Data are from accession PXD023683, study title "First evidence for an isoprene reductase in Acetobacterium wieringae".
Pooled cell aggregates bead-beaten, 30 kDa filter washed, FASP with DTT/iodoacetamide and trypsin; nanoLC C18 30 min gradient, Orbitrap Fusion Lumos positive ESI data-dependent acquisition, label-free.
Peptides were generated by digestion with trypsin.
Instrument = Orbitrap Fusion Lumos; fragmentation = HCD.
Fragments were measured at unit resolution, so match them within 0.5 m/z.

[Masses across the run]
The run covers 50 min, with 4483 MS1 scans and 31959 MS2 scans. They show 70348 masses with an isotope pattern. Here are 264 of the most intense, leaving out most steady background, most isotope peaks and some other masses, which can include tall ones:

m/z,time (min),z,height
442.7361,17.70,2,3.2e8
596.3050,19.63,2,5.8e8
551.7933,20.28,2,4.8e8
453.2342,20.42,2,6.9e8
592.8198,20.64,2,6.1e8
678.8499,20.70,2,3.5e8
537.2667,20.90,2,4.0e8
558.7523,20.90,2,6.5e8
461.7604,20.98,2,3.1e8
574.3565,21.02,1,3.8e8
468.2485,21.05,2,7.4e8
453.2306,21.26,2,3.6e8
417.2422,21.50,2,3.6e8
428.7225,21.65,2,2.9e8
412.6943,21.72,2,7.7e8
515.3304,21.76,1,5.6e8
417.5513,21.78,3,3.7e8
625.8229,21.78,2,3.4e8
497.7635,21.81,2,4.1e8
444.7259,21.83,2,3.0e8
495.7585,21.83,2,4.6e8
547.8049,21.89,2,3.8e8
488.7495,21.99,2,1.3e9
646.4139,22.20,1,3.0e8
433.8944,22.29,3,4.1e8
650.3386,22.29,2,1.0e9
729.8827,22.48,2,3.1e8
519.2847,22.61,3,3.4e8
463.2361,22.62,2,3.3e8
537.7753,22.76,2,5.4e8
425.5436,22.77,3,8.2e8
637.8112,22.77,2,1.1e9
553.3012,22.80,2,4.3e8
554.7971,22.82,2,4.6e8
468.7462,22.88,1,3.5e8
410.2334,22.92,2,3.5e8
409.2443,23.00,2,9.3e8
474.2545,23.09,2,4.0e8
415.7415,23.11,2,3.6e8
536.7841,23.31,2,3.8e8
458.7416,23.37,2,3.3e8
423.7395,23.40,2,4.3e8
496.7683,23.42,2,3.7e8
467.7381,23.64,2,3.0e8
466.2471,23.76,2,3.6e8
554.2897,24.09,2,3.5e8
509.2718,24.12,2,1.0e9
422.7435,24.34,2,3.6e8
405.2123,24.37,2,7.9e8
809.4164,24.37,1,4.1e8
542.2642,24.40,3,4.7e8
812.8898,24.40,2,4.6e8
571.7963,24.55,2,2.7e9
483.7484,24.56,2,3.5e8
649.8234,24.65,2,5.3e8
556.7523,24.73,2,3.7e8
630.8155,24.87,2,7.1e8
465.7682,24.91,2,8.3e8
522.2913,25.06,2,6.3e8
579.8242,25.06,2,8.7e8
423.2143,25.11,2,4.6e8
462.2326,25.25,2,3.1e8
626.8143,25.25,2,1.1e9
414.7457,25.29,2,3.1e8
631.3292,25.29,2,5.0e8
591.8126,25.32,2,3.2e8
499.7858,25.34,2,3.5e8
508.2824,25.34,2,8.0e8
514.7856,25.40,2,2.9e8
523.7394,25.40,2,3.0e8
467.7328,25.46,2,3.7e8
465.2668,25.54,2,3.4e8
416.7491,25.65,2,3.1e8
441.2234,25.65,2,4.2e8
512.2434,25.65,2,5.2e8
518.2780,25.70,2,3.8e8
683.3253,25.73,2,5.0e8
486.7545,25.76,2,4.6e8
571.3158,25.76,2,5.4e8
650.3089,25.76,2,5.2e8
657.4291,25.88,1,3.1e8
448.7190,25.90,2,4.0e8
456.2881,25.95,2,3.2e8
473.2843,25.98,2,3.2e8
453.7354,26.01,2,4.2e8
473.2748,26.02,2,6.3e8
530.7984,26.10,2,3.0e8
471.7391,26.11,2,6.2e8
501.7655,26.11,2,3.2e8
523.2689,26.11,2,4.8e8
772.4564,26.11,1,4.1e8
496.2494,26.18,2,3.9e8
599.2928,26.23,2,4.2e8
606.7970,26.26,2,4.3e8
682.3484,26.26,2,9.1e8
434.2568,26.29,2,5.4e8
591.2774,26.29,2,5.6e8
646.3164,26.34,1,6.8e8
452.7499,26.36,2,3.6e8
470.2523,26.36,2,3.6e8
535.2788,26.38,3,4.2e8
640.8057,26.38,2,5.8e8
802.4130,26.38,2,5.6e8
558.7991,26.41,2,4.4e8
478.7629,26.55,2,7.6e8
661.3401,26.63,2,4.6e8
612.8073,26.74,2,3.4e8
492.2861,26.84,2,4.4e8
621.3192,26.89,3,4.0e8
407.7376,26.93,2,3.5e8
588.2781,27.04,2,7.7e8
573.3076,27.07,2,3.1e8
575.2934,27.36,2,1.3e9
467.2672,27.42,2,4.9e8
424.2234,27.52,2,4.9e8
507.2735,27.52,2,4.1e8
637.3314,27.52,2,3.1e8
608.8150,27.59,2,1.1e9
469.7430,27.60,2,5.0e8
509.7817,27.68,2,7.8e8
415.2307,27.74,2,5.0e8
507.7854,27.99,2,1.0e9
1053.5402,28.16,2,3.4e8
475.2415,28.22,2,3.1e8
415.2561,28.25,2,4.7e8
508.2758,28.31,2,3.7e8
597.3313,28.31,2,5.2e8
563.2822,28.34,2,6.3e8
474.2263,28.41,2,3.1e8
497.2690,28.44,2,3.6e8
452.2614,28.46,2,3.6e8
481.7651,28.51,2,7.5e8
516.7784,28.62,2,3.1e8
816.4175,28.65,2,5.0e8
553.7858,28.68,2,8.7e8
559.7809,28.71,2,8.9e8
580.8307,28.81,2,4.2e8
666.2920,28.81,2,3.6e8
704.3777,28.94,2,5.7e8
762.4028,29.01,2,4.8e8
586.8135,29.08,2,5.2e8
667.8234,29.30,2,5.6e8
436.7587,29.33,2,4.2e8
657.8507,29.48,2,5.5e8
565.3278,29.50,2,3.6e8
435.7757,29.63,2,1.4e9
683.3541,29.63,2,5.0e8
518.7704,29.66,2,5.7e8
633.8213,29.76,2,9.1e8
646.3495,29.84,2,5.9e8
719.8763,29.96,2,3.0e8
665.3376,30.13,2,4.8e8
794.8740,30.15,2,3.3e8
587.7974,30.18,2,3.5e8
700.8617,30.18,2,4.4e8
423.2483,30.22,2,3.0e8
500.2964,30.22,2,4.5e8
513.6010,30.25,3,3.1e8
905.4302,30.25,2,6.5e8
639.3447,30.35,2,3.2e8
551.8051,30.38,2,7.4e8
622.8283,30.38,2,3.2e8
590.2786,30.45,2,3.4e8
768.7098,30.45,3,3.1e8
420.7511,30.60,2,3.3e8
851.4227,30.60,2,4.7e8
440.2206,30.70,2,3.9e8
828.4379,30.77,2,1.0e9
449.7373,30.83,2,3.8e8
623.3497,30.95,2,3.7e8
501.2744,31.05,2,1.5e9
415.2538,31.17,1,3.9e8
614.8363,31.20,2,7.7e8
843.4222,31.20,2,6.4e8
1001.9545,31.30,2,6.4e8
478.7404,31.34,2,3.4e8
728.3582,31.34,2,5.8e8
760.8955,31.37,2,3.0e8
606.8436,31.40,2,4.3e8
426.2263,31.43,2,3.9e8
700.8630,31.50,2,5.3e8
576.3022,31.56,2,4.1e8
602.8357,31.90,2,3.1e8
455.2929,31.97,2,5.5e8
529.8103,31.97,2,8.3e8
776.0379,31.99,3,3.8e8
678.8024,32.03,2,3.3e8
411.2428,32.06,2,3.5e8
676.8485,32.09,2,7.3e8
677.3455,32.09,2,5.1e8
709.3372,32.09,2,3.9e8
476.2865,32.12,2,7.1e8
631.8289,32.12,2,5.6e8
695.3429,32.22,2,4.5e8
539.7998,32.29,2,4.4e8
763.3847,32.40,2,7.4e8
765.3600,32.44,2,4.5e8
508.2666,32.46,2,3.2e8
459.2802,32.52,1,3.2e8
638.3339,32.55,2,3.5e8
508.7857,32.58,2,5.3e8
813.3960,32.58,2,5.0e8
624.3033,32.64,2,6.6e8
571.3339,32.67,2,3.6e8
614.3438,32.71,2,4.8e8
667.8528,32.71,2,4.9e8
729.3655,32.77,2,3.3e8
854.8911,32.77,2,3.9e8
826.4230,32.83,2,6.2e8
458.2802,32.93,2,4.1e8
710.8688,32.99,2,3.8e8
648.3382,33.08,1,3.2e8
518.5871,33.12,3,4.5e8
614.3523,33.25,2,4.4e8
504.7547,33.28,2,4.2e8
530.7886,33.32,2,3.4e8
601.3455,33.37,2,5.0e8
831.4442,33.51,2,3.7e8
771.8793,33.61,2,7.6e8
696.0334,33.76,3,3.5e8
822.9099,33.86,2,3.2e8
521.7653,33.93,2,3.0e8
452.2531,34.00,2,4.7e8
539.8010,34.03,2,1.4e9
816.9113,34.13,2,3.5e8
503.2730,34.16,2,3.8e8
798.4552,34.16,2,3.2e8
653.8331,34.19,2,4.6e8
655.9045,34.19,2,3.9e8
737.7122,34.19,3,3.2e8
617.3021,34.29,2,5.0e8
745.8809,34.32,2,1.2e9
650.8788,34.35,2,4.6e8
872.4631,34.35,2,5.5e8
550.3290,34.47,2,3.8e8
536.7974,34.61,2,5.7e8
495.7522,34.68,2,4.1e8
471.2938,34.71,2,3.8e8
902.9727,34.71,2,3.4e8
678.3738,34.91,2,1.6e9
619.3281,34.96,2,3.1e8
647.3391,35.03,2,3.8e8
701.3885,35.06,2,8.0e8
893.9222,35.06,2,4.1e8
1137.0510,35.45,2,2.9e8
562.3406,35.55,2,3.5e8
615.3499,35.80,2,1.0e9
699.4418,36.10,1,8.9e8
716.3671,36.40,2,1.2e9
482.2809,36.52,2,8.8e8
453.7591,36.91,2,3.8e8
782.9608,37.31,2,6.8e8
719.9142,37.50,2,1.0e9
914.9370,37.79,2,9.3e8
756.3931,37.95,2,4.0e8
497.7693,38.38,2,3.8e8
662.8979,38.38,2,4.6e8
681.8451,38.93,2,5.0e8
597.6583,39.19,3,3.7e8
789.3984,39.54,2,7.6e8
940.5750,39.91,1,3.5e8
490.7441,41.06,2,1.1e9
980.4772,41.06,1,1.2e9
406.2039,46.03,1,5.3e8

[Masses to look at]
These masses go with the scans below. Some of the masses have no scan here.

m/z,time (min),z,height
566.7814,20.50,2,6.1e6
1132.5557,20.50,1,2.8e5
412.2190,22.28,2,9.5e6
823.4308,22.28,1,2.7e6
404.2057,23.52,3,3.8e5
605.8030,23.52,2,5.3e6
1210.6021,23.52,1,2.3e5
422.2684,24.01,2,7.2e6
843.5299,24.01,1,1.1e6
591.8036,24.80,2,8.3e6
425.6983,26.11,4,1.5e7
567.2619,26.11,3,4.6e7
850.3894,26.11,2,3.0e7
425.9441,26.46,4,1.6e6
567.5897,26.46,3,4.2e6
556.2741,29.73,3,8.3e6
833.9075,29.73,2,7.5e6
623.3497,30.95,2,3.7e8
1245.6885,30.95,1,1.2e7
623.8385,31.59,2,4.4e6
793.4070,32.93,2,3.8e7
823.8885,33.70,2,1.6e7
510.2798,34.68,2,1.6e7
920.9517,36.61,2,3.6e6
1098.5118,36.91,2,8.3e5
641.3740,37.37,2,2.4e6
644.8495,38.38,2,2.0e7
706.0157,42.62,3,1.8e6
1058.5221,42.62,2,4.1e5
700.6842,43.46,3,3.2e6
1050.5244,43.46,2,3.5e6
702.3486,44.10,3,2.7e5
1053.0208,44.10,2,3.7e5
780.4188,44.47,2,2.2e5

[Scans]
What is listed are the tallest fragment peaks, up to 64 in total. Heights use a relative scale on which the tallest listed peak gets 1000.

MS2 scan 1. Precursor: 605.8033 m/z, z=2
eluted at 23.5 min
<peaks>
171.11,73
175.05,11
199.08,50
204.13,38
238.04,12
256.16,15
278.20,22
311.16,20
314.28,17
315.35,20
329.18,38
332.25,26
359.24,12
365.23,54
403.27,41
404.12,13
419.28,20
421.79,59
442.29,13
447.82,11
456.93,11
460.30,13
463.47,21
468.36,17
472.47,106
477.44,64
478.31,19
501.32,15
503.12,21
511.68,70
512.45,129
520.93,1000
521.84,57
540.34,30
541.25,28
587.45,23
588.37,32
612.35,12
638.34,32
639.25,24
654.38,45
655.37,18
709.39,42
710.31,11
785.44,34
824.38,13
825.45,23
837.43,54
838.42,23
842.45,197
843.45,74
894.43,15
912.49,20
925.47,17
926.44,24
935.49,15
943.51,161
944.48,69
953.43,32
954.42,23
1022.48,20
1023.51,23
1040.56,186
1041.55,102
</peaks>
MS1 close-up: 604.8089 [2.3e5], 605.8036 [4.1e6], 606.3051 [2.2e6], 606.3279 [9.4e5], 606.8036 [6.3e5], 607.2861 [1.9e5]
Putative peptide: GIPTGMNHAQGK, 99%
Peak identities: 204.13 y2; 332.25 y3; 403.27 y4; 540.34 y5; 785.44 y7; 842.45 y8; 421.79 y8(2+); 943.51 y9; 472.47 y9(2+); 1040.56 y10; 520.93 y10(2+); 171.11 b2; 825.45 y8-17; 926.44 y9-17; 1023.51 y10-17; 404.12 y4 iso1; 843.45 y8 iso1; 944.48 y9 iso1; 1041.55 y10 iso1

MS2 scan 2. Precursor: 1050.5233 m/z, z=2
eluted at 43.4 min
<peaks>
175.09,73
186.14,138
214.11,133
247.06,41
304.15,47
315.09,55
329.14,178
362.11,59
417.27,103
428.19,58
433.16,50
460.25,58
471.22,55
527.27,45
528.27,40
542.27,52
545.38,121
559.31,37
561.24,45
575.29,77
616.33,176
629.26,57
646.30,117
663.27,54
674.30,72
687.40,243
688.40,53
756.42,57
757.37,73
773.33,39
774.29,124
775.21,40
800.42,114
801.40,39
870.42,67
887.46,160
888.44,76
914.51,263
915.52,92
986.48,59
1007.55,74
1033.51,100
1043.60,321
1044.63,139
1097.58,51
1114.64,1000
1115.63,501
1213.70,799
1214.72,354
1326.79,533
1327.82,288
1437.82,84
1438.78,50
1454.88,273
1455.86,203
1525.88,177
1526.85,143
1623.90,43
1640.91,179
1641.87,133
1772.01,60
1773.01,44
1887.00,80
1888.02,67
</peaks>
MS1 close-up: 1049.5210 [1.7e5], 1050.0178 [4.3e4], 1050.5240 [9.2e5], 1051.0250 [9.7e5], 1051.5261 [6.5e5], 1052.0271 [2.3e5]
Putative peptide: NVDMDAQLVAENIAAQLER, 99%
Peak identities: 175.09 y1; 304.15 y2; 417.27 y3; 545.38 y4; 616.33 y5; 687.40 y6; 800.42 y7; 914.51 y8; 1043.60 y9; 1114.64 y10; 1213.70 y11; 1326.79 y12; 1454.88 y13; 1525.88 y14; 1640.91 y15; 1772.01 y16; 1887.00 y17; 214.11 b2; 329.14 b3; 460.25 b4; 575.29 b5; 646.30 b6; 774.29 b7; 887.46 b8; 986.48 b9; 527.27 y4-18; 1097.58 y10-17; 1437.82 y13-17; 1623.90 y15-17; 629.26 b6-17; 756.42 b7-18; 757.37 b7-17; 870.42 b8-17; 186.14 a2; 688.40 y6 iso1; 775.21 b7 iso1; 801.40 y7 iso1; 888.44 b8 iso1; 915.52 y8 iso1; 1044.63 y9 iso1; 1115.63 y10 iso1; 1214.72 y11 iso1; 1327.82 y12 iso1; 1438.78 y13-17 iso1; 1455.86 y13 iso1; 1526.85 y14 iso1; 1641.87 y15 iso1; 1773.01 y16 iso1; 1888.02 y17 iso1

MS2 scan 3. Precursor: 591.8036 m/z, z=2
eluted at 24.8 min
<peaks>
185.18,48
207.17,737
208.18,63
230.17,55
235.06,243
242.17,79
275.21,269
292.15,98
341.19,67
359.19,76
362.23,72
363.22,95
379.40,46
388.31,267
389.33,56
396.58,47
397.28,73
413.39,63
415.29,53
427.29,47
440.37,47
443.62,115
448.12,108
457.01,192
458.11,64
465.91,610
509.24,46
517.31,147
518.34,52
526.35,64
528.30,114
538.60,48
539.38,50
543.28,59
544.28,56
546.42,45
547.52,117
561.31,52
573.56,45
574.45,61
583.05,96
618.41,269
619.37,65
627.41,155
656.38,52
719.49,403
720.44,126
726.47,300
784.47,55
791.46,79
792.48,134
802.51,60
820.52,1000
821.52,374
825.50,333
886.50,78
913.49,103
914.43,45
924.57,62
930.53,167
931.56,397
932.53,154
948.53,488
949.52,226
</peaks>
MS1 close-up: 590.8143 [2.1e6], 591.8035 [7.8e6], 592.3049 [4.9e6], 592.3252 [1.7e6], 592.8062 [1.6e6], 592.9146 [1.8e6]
Putative peptide: AYQTTTEIGAK, 99%
Peak identities: 275.21 y3; 388.31 y4; 517.31 y5; 618.41 y6; 719.49 y7; 820.52 y8; 948.53 y9; 235.06 b2; 363.22 b3; 802.51 y8-18; 930.53 y9-18; 931.56 y9-17; 465.91 y9-18(2+); 207.17 a2; 583.05 precursor-18(2+); 389.33 y4 iso1; 518.34 y5 iso1; 619.37 y6 iso1; 720.44 y7 iso1; 821.52 y8 iso1; 932.53 y9-17 iso1; 949.52 y9 iso1

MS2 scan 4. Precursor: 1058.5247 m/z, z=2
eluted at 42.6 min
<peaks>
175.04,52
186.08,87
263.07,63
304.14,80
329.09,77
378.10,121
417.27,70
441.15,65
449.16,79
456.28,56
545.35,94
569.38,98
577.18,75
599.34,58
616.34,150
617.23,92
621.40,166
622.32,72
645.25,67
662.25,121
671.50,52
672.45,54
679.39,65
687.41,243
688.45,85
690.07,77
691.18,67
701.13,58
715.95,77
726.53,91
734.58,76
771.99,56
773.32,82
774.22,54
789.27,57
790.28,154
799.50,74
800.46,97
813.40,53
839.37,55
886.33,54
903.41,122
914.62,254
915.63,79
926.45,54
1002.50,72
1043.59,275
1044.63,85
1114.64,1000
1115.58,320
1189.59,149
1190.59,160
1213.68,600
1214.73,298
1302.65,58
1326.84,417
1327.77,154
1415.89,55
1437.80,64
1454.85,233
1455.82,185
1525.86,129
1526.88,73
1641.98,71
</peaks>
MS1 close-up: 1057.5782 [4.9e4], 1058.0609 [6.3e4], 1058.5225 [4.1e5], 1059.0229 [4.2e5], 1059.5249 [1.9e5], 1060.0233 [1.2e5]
Relative to scan 2, the neutral mass is about 16.00 Da heavier. The peaks in common include scan 2's y7, y8, y9, y10, y11, y12, y13 and y14. Moved by the same mass: that scan's b6 to 662.25, b7 to 790.28, b8 to 903.41, b9 to 1002.50.
Putative peptide: NVDM(+15.99)DAQLVAENIAAQLER, 99%
Peak identities: 175.04 y1; 304.14 y2; 417.27 y3; 545.35 y4; 616.34 y5; 687.41 y6; 800.46 y7; 914.62 y8; 1043.59 y9; 1114.64 y10; 1213.68 y11; 1326.84 y12; 1454.85 y13; 1525.86 y14; 329.09 b3; 662.25 b6; 790.28 b7; 903.41 b8; 1002.50 b9; 599.34 y5-17; 1437.80 y13-17; 645.25 b6-17; 773.32 b7-17; 886.33 b8-17; 186.08 a2; 688.45 y6 iso1; 915.63 y8 iso1; 1044.63 y9 iso1; 1115.58 y10 iso1; 1214.73 y11 iso1; 1327.77 y12 iso1; 1455.82 y13 iso1; 1526.88 y14 iso1

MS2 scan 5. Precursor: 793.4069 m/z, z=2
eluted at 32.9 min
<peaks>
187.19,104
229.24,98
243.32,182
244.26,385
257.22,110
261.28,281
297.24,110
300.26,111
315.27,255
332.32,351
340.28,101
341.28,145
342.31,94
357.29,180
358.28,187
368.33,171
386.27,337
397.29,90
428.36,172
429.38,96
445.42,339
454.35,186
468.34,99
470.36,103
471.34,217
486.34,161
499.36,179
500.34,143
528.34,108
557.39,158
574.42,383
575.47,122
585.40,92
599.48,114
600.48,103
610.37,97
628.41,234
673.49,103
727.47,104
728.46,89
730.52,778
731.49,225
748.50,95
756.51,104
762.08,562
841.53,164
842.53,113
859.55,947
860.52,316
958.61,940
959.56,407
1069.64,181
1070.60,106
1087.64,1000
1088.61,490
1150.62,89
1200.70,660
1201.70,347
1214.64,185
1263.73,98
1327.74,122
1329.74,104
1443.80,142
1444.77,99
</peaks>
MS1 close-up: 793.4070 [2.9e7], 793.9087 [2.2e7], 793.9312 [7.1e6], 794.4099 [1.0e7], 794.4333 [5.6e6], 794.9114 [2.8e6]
Putative peptide: AAGGELEVEGVELANK, 99%
Peak identities: 261.28 y2; 332.32 y3; 445.42 y4; 574.42 y5; 673.49 y6; 730.52 y7; 859.55 y8; 958.61 y9; 1087.64 y10; 1200.70 y11; 1329.74 y12; 1443.80 y14; 257.22 b4; 386.27 b5; 499.36 b6; 628.41 b7; 727.47 b8; 243.32 y2-18; 244.26 y2-17; 315.27 y3-17; 428.36 y4-17; 557.39 y5-17; 841.53 y8-18; 1069.64 y10-18; 368.33 b5-18; 610.37 b7-18; 229.24 a4; 358.28 a5; 471.34 a6; 575.47 y5 iso1; 731.49 y7 iso1; 860.52 y8 iso1; 959.56 y9 iso1; 1088.61 y10 iso1; 1201.70 y11 iso1; 1444.77 y14 iso1

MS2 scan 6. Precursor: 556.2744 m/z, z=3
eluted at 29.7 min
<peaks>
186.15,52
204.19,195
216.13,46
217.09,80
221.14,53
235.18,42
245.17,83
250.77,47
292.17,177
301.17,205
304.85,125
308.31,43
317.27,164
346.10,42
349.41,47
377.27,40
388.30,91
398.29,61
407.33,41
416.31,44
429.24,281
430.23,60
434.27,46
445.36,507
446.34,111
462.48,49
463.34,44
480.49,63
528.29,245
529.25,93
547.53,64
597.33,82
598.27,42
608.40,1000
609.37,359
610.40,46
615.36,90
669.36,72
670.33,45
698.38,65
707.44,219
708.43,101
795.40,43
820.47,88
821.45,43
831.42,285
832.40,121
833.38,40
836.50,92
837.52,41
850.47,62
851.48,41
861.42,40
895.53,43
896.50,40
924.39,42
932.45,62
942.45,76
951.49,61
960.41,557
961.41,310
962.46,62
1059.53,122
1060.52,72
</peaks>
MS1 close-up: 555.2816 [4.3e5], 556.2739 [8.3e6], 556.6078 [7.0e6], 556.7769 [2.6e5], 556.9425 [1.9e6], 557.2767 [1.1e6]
Putative peptide: YHQVSTDEVYGALGK, 99%
Peak identities: 204.19 y2; 317.27 y3; 388.30 y4; 445.36 y5; 608.40 y6; 304.85 y6(2+); 707.44 y7; 836.50 y8; 951.49 y9; 301.17 b2; 429.24 b3; 528.29 b4; 615.36 b5; 308.31 b5(2+); 831.42 b7; 416.31 b7(2+); 960.41 b8; 1059.53 b9; 186.15 y2-18; 597.33 b5-18; 698.38 b6-18; 942.45 b8-18; 430.23 b3 iso1; 446.34 y5 iso1; 529.25 b4 iso1; 609.37 y6 iso1; 708.43 y7 iso1; 832.40 b7 iso1; 837.52 y8 iso1; 961.41 b8 iso1; 1060.52 b9 iso1

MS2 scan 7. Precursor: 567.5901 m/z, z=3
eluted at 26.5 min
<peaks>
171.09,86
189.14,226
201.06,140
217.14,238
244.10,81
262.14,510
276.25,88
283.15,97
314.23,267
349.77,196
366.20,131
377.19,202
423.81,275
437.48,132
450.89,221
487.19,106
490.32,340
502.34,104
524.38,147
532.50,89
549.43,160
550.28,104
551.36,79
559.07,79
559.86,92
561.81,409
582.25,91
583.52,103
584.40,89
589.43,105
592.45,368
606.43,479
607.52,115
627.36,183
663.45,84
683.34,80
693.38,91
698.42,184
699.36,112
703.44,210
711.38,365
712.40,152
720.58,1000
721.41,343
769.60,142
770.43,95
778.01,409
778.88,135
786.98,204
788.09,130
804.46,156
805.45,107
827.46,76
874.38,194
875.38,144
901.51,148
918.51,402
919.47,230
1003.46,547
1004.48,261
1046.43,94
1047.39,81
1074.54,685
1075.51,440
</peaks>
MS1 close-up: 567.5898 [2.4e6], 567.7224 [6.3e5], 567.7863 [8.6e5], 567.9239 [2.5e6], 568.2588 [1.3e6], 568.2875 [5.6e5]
Putative peptide: YFRDEYEAHIN(+0.98)DK, 99%
Peak identities: 262.14 y2; 377.19 y3; 189.14 y3(2+); 490.32 y4; 627.36 y5; 314.23 y5(2+); 698.42 y6; 349.77 y6(2+); 827.46 y7; 769.60 y12(2+); 582.25 b4; 711.38 b5; 874.38 b6; 1003.46 b7; 502.34 b7(2+); 1074.54 b8; 606.43 b9(2+); 720.58 b11(2+); 778.01 b12(2+); 693.38 b5-18; 283.15 a2; 683.34 a5; 561.81 precursor-18(3+); 712.40 b5 iso1; 1004.48 b7 iso1; 1075.51 b8 iso1

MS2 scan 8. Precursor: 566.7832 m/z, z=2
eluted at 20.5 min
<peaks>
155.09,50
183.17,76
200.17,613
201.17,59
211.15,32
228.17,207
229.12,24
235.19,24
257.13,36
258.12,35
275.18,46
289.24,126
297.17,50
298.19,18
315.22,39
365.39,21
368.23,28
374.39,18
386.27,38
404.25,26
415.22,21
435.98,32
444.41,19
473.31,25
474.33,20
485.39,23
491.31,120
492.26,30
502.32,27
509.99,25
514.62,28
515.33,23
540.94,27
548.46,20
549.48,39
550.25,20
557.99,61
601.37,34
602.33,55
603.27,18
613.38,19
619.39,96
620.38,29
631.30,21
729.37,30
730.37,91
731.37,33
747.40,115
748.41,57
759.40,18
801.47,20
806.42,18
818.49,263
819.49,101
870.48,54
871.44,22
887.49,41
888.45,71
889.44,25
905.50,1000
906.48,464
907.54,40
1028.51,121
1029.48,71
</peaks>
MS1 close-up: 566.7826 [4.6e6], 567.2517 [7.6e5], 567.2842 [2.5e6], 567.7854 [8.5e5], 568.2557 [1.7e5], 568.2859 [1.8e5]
Putative peptide: NLSAQQSEQK, 99%
Peak identities: 275.18 y2; 404.25 y3; 491.31 y4; 619.39 y5; 747.40 y6; 818.49 y7; 905.50 y8; 228.17 b2; 315.22 b3; 257.13 y2-18; 473.31 y4-18; 601.37 y5-18; 602.33 y5-17; 730.37 y6-17; 801.47 y7-17; 887.49 y8-18; 888.45 y8-17; 211.15 b2-17; 297.17 b3-18; 368.23 b4-18; 200.17 a2; 492.26 y4 iso1; 603.27 y5-17 iso1; 620.38 y5 iso1; 731.37 y6-17 iso1; 748.41 y6 iso1; 819.49 y7 iso1; 889.44 y8-17 iso1; 906.48 y8 iso1

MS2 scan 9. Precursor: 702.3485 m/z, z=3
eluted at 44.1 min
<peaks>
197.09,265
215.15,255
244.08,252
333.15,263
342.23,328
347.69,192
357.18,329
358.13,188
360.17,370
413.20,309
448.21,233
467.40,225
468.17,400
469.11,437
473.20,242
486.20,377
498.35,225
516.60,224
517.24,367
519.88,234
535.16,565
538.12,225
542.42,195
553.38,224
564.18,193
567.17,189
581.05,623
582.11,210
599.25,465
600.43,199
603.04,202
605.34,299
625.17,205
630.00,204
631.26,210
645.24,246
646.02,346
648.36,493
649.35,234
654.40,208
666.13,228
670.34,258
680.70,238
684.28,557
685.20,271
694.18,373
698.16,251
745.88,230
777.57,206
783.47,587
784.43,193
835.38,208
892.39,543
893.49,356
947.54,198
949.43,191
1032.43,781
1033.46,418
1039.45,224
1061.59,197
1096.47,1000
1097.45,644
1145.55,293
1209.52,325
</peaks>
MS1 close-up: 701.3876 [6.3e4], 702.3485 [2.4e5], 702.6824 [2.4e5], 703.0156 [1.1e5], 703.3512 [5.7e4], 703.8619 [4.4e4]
Putative peptide: ELQDIIAILGM(+15.99)DELSDADK, 99%
Peak identities: 333.15 y3; 448.21 y4; 535.16 y5; 648.36 y6; 892.39 y8; 1039.45 y9; 1096.47 y10; 1209.52 y11; 605.34 y11(2+); 486.20 b4; 599.25 b5; 783.47 b7; 244.08 y2-18; 631.26 y6-17; 468.17 b4-18; 215.15 a2; 600.43 b5 iso1; 649.35 y6 iso1; 784.43 b7 iso1; 893.49 y8 iso1; 1097.45 y10 iso1

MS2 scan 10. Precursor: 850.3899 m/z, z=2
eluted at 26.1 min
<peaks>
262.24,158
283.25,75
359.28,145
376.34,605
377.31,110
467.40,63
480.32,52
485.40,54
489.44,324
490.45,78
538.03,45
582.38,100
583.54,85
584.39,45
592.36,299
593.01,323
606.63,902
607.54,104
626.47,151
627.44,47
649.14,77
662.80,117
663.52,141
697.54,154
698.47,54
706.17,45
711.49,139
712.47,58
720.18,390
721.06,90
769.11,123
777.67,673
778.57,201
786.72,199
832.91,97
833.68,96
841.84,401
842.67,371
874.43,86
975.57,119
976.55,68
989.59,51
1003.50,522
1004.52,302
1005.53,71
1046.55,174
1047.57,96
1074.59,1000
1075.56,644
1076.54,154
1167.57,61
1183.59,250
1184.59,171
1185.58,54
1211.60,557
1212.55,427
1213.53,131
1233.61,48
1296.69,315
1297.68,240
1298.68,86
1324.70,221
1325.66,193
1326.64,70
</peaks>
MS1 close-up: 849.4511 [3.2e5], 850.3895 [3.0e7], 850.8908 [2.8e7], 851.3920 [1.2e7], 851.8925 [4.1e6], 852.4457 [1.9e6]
Compared with scan 7, the neutral mass is about 0.98 Da lighter. Shared peaks include that scan's b6, b7, b8, b9(2+), b11(2+), b12(2+), y2 and y12(2+).
Putative peptide: YFRDEYEAHINDK, 99%
Peak identities: 262.24 y2; 376.34 y3; 489.44 y4; 626.47 y5; 697.54 y6; 989.59 y8; 1233.61 y10; 769.11 y12(2+); 467.40 b3; 582.38 b4; 711.49 b5; 874.43 b6; 1003.50 b7; 1074.59 b8; 1211.60 b9; 606.63 b9(2+); 1324.70 b10; 720.18 b11(2+); 777.67 b12(2+); 359.28 y3-17; 283.25 a2; 1046.55 a8; 1183.59 a9; 841.84 precursor-18(2+); 377.31 y3 iso1; 490.45 y4 iso1; 627.44 y5 iso1; 698.47 y6 iso1; 712.47 b5 iso1; 1004.52 b7 iso1; 1075.56 b8 iso1; 1212.55 b9 iso1; 1325.66 b10 iso1

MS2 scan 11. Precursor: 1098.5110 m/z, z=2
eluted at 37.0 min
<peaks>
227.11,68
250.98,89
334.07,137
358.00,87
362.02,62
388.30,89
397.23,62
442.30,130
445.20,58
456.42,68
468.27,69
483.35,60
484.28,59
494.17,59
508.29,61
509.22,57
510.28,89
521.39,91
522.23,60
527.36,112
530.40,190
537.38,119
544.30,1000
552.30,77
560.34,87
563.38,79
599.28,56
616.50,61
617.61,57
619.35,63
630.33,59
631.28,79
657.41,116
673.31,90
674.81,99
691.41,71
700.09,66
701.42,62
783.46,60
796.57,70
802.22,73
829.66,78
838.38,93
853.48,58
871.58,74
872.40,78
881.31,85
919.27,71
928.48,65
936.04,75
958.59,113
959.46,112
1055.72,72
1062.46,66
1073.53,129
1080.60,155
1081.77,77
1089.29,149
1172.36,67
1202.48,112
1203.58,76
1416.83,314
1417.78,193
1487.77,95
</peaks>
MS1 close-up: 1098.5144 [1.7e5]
Putative peptide: DYESTLATLEDSPEDAALQK, 99%
Peak identities: 388.30 y3; 530.40 y5; 871.58 y8; 958.59 y9; 1073.53 y10; 537.38 y10(2+); 1202.48 y11; 1416.83 y13; 1487.77 y14; 881.31 b8; 442.30 y4-17; 691.41 b6-18; 1203.58 y11 iso1; 1417.78 y13 iso1

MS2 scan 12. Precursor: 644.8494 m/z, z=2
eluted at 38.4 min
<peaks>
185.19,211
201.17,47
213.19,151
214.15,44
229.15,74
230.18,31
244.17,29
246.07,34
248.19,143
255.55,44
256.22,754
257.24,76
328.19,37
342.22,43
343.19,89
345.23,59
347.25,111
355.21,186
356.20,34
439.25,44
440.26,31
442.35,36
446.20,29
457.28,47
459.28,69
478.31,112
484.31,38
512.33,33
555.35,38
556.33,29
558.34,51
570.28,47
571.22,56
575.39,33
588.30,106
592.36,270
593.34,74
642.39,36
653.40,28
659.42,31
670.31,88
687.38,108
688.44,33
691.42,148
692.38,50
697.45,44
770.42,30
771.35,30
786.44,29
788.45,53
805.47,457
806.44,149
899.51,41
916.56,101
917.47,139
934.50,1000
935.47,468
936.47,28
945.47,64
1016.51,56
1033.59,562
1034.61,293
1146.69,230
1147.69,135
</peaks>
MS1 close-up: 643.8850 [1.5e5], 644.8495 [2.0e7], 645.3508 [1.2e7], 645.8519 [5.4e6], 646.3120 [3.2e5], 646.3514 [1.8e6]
Putative peptide: (+43.01)-VLVENVNMVTK, 80%
Peak identities: 248.19 y2; 347.25 y3; 478.31 y4; 592.36 y5; 691.42 y6; 805.47 y7; 934.50 y8; 1033.59 y9; 1146.69 y10; 256.22 b2; 355.21 b3; 484.31 b4; 697.45 b6; 575.39 y5-17; 788.45 y7-17; 916.56 y8-18; 917.47 y8-17; 1016.51 y9-17; 356.20 b3 iso1; 593.34 y5 iso1; 692.38 y6 iso1; 806.44 y7 iso1; 935.47 y8 iso1; 1034.61 y9 iso1; 1147.69 y10 iso1

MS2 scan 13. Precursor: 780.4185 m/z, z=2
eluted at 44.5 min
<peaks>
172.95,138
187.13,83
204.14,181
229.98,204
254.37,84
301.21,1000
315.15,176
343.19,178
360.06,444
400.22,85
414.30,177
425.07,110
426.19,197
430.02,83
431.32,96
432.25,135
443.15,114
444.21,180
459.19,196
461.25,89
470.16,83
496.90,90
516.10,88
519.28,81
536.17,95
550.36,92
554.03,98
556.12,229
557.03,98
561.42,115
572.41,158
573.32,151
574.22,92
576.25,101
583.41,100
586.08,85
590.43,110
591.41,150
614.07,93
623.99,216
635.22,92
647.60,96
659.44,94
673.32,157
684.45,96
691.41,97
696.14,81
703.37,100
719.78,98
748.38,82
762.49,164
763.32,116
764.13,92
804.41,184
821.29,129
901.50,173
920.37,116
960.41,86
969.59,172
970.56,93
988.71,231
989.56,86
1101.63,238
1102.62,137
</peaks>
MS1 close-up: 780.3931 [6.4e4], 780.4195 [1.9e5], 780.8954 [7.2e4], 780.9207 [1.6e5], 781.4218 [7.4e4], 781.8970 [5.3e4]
Putative peptide: (+43.01)-EGITFDDVLLIPGK, 90%
Peak identities: 204.14 y2; 301.21 y3; 414.30 y4; 969.59 y9; 172.95 b1; 229.98 b2; 343.19 b3; 444.21 b4; 591.41 b5; 821.29 b7; 920.37 b8; 187.13 y2-17; 426.19 b4-18; 315.15 a3; 970.56 y9 iso1

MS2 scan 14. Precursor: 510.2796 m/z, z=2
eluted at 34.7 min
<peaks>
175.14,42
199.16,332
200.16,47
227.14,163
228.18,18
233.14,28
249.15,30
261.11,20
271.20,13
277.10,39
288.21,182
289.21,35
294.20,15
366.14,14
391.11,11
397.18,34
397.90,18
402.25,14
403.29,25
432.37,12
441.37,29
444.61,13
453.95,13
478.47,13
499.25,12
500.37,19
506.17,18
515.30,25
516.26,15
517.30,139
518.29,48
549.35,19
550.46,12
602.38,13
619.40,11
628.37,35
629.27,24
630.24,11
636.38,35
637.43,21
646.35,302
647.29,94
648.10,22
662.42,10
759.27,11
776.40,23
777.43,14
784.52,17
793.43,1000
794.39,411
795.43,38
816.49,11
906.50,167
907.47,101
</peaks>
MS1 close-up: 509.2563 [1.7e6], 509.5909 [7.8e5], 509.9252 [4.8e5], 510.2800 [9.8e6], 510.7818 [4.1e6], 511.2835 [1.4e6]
Putative peptide: LLFENDLR, 99%
Peak identities: 175.14 y1; 288.21 y2; 403.29 y3; 517.30 y4; 646.35 y5; 793.43 y6; 397.18 y6(2+); 906.50 y7; 227.14 b2; 628.37 y5-18; 776.40 y6-17; 199.16 a2; 518.29 y4 iso1; 647.29 y5 iso1; 777.43 y6-17 iso1; 794.39 y6 iso1; 907.47 y7 iso1

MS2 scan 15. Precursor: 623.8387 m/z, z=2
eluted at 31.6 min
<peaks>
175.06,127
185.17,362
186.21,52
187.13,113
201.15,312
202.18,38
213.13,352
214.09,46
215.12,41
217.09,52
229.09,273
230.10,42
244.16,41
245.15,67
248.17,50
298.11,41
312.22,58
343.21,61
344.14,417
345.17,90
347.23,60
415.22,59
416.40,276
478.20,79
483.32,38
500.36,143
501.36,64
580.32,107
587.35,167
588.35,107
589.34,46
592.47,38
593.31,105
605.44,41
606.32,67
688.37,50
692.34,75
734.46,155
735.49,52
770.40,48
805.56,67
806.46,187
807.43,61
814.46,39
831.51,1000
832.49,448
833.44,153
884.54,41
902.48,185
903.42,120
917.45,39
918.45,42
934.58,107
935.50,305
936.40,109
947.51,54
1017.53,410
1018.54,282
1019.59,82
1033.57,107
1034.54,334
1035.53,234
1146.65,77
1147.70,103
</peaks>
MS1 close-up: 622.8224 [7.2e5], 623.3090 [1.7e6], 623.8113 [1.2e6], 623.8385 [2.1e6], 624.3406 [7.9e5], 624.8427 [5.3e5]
Putative peptide: VLVENVN(+0.98)MVTK, 95%
Peak identities: 248.17 y2; 347.23 y3; 478.20 y4; 593.31 y5; 692.34 y6; 806.46 y7; 935.50 y8; 1034.54 y9; 1147.70 y10; 213.13 b2; 312.22 b3; 917.45 y8-18; 918.45 y8-17; 1017.53 y9-17; 185.17 a2; 807.43 y7 iso1; 936.40 y8 iso1; 1018.54 y9-17 iso1; 1035.53 y9 iso1

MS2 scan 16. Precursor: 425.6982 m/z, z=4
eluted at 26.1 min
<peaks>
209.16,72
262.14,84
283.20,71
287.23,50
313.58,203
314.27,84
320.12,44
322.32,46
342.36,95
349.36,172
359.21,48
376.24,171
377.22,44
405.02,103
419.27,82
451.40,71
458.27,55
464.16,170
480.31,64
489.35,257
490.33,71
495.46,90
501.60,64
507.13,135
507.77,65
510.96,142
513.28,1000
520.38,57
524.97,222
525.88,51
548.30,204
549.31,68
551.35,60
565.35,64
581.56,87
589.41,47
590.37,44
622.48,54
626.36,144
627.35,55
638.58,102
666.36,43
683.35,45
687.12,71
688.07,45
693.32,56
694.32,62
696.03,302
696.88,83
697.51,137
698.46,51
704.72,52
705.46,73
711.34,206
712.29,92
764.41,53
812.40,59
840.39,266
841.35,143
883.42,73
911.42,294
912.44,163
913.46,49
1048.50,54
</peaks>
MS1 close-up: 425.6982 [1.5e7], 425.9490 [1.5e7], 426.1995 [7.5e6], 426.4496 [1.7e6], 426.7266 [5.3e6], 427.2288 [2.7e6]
The same neutral mass as scan 10, in a different charge state and at about the same time. The peaks in common include scan 10's b5, y2, y3, y4, y5 and y6.
Putative peptide: YFRDEYEAHINDK, 99%
Peak identities: 262.14 y2; 376.24 y3; 489.35 y4; 626.36 y5; 697.51 y6; 349.36 y6(2+); 495.46 y8(2+); 464.16 y11(3+); 513.28 y12(3+); 711.34 b5; 359.21 y3-17; 565.35 b4-17; 693.32 b5-18; 694.32 b5-17; 283.20 a2; 683.35 a5; 377.22 y3 iso1; 490.33 y4 iso1; 627.35 y5 iso1; 698.46 y6 iso1; 712.29 b5 iso1

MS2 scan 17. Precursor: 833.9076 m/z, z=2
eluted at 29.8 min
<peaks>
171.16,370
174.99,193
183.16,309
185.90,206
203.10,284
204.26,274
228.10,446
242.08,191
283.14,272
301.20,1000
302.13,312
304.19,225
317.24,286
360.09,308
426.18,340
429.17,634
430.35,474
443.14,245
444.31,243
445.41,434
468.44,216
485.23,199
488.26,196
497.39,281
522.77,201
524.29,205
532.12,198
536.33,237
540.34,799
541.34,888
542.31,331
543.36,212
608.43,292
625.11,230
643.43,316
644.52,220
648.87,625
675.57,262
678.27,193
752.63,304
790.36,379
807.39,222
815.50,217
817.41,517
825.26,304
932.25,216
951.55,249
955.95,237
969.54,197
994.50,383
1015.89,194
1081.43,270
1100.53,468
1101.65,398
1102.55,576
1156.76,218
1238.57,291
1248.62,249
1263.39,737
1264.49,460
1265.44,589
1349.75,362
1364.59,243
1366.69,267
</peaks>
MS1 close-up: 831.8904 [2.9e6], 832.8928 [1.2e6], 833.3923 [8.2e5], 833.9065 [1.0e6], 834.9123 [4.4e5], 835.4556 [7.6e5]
Same neutral mass as scan 6, at another charge and at about the same time. The peaks in common include scan 6's b2, b3, y3, y5, y6 and y9.
Putative peptide: YHQVSTDEVYGALGK, 99%
Peak identities: 317.24 y3; 445.41 y5; 608.43 y6; 951.55 y9; 1238.57 y12; 1366.69 y13; 752.63 y14(2+); 301.20 b2; 429.17 b3; 283.14 b2-18; 825.26 precursor-18(2+)

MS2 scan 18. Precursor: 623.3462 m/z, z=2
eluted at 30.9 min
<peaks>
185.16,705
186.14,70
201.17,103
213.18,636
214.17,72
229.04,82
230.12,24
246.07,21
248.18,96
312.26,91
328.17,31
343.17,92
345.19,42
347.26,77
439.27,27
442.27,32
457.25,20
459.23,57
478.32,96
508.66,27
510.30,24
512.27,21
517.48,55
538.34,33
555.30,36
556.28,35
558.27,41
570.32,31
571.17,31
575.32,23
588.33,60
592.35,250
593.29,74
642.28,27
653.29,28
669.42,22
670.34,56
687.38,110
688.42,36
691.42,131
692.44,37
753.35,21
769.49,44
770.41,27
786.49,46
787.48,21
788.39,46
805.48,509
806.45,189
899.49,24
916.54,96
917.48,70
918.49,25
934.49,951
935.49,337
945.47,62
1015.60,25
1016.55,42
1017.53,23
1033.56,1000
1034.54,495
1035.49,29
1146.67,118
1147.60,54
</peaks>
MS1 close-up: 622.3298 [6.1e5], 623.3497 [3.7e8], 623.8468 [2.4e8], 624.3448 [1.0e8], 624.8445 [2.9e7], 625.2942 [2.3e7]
Against scan 15, this peptide measures about 0.99 Da lighter. The peaks in common include scan 15's b2, b3, y2, y3 and y4.
Putative peptide: VLVENVNMVTK, 99%
Peak identities: 248.18 y2; 347.26 y3; 478.32 y4; 592.35 y5; 691.42 y6; 805.48 y7; 934.49 y8; 1033.56 y9; 1146.67 y10; 213.18 b2; 312.26 b3; 555.30 b5; 899.49 b8; 575.32 y5-17; 788.39 y7-17; 916.54 y8-18; 1015.60 y9-18; 1016.55 y9-17; 538.34 b5-17; 185.16 a2; 593.29 y5 iso1; 692.44 y6 iso1; 806.45 y7 iso1; 935.49 y8 iso1; 1017.53 y9-17 iso1; 1034.54 y9 iso1; 1147.60 y10 iso1

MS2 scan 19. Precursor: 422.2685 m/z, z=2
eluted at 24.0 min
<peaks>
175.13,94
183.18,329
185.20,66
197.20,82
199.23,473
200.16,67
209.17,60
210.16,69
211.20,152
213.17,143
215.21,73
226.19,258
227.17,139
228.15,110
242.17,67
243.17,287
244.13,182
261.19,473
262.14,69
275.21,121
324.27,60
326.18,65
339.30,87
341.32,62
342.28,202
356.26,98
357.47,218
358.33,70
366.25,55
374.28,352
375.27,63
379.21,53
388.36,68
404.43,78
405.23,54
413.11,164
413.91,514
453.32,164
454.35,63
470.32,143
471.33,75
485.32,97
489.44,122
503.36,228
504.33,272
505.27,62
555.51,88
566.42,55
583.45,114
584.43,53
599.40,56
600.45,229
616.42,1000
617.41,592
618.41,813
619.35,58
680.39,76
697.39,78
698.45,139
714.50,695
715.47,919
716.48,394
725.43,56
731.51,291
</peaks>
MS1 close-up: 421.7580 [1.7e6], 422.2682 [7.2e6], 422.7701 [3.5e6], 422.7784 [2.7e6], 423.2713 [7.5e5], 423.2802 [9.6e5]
Putative peptide: KVLEINK, 95%
Peak identities: 261.19 y2; 374.28 y3; 503.36 y4; 616.42 y5; 715.47 y6; 341.32 b3; 470.32 b4; 583.45 b5; 243.17 y2-18; 356.26 y3-18; 485.32 y4-18; 599.40 y5-17; 698.45 y6-17; 210.16 b2-18; 211.20 b2-17; 324.27 b3-17; 453.32 b4-17; 566.42 b5-17; 680.39 b6-17; 375.27 y3 iso1; 454.35 b4-17 iso1; 584.43 b5 iso1; 716.48 y6 iso1

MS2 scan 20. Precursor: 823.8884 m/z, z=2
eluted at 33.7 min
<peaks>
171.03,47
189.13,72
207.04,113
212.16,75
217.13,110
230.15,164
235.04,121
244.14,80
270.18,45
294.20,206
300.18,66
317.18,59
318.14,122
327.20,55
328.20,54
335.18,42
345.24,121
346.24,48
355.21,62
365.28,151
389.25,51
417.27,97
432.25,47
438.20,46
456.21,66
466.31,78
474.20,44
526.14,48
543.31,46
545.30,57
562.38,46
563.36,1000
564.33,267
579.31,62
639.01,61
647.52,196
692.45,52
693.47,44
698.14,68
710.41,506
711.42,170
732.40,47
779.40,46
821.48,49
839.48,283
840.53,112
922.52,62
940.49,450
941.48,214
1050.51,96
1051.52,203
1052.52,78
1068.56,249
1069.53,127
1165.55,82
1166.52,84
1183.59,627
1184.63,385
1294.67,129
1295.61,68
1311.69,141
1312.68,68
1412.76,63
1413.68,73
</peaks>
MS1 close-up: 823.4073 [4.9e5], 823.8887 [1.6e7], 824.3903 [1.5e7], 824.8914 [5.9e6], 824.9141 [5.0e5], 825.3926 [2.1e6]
Putative peptide: FSTQDQTEFPTAFK, 99%
Peak identities: 294.20 y2; 365.28 y3; 466.31 y4; 563.36 y5; 710.41 y6; 839.48 y7; 940.49 y8; 1068.56 y9; 1183.59 y10; 1311.69 y11; 1412.76 y12; 235.04 b2; 579.31 b5; 545.30 y5-18; 692.45 y6-18; 821.48 y7-18; 922.52 y8-18; 1050.51 y9-18; 1051.52 y9-17; 1165.55 y10-18; 1166.52 y10-17; 1294.67 y11-17; 647.52 y11-18(2+); 217.13 b2-18; 318.14 b3-18; 562.38 b5-17; 207.04 a2; 564.33 y5 iso1; 711.42 y6 iso1; 840.53 y7 iso1; 941.48 y8 iso1; 1052.52 y9-17 iso1; 1069.53 y9 iso1; 1184.63 y10 iso1; 1295.61 y11-17 iso1; 1312.68 y11 iso1

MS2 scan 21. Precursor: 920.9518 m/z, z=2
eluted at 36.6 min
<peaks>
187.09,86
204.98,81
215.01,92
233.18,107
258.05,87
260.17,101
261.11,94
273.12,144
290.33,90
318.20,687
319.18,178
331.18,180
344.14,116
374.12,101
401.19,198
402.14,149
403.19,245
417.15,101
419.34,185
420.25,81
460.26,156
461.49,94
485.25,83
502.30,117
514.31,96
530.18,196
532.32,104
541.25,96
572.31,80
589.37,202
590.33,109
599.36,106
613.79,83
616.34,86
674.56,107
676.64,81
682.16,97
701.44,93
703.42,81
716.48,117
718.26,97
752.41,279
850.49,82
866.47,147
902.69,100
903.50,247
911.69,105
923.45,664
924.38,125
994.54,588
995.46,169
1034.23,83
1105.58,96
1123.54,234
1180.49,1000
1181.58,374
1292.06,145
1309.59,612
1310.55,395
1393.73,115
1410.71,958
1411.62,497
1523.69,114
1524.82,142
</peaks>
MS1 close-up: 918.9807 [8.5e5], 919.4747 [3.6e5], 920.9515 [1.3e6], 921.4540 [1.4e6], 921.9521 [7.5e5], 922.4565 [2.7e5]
Putative peptide: LGFLTEGEAGNYEEALK, 99%
Peak identities: 260.17 y2; 331.18 y3; 460.26 y4; 589.37 y5; 752.41 y6; 866.47 y7; 923.45 y8; 994.54 y9; 1123.54 y10; 1180.49 y11; 1309.59 y12; 1410.71 y13; 1523.69 y14; 318.20 b3; 532.32 b5; 718.26 b7; 572.31 y5-17; 1105.58 y10-18; 514.31 b5-18; 290.33 a3; 403.19 a4; 924.38 y8 iso1; 995.46 y9 iso1; 1181.58 y11 iso1; 1310.55 y12 iso1; 1411.62 y13 iso1

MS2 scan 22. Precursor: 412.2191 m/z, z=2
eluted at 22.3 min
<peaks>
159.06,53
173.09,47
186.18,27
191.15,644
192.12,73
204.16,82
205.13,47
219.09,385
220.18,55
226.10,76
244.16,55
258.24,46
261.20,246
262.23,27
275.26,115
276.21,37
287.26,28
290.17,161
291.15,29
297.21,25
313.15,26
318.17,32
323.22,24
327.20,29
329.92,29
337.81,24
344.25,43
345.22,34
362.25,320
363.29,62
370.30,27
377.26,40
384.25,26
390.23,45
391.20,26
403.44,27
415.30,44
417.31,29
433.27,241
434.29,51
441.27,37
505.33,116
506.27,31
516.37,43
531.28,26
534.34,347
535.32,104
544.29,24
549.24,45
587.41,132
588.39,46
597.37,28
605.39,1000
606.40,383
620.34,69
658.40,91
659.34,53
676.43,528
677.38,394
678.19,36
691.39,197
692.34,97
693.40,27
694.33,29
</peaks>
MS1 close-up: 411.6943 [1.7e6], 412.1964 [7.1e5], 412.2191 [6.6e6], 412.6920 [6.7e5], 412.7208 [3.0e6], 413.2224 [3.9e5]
Putative peptide: FAATATGGK, 99%
Peak identities: 204.16 y2; 261.20 y3; 362.25 y4; 433.27 y5; 534.34 y6; 605.39 y7; 676.43 y8; 219.09 b2; 290.17 b3; 620.34 b7; 186.18 y2-18; 244.16 y3-17; 344.25 y4-18; 415.30 y5-18; 516.37 y6-18; 587.41 y7-18; 658.40 y8-18; 191.15 a2; 363.29 y4 iso1; 535.32 y6 iso1; 606.40 y7 iso1

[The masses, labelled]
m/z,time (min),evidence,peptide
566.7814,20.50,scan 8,NLSAQQSEQK
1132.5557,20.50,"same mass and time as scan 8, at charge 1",NLSAQQSEQK
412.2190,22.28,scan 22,FAATATGGK
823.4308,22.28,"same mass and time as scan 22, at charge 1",FAATATGGK
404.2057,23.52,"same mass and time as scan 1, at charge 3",GIPTGMNHAQGK
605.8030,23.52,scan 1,GIPTGMNHAQGK
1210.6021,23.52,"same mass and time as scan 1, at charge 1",GIPTGMNHAQGK
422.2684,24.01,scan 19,KVLEINK
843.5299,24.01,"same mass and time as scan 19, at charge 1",KVLEINK
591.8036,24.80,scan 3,AYQTTTEIGAK
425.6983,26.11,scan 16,YFRDEYEAHINDK
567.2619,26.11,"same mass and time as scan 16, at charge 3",YFRDEYEAHINDK
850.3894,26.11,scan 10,YFRDEYEAHINDK
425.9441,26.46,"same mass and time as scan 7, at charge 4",YFRDEYEAHIN(+0.98)DK
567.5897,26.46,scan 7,YFRDEYEAHIN(+0.98)DK
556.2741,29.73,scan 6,YHQVSTDEVYGALGK
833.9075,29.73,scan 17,YHQVSTDEVYGALGK
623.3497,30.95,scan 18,VLVENVNMVTK
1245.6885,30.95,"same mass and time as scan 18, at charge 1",VLVENVNMVTK
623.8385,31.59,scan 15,VLVENVN(+0.98)MVTK
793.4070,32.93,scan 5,AAGGELEVEGVELANK
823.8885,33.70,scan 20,FSTQDQTEFPTAFK
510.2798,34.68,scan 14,LLFENDLR
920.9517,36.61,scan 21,LGFLTEGEAGNYEEALK
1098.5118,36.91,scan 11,DYESTLATLEDSPEDAALQK
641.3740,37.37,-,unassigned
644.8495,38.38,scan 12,(+43.01)-VLVENVNMVTK (uncertain)
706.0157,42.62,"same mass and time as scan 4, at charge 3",NVDM(+15.99)DAQLVAENIAAQLER
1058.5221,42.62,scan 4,NVDM(+15.99)DAQLVAENIAAQLER
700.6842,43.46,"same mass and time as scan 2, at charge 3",NVDMDAQLVAENIAAQLER
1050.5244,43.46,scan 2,NVDMDAQLVAENIAAQLER
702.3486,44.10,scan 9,ELQDIIAILGM(+15.99)DELSDADK
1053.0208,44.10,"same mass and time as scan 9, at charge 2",ELQDIIAILGM(+15.99)DELSDADK
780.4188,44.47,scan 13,(+43.01)-EGITFDDVLLIPGK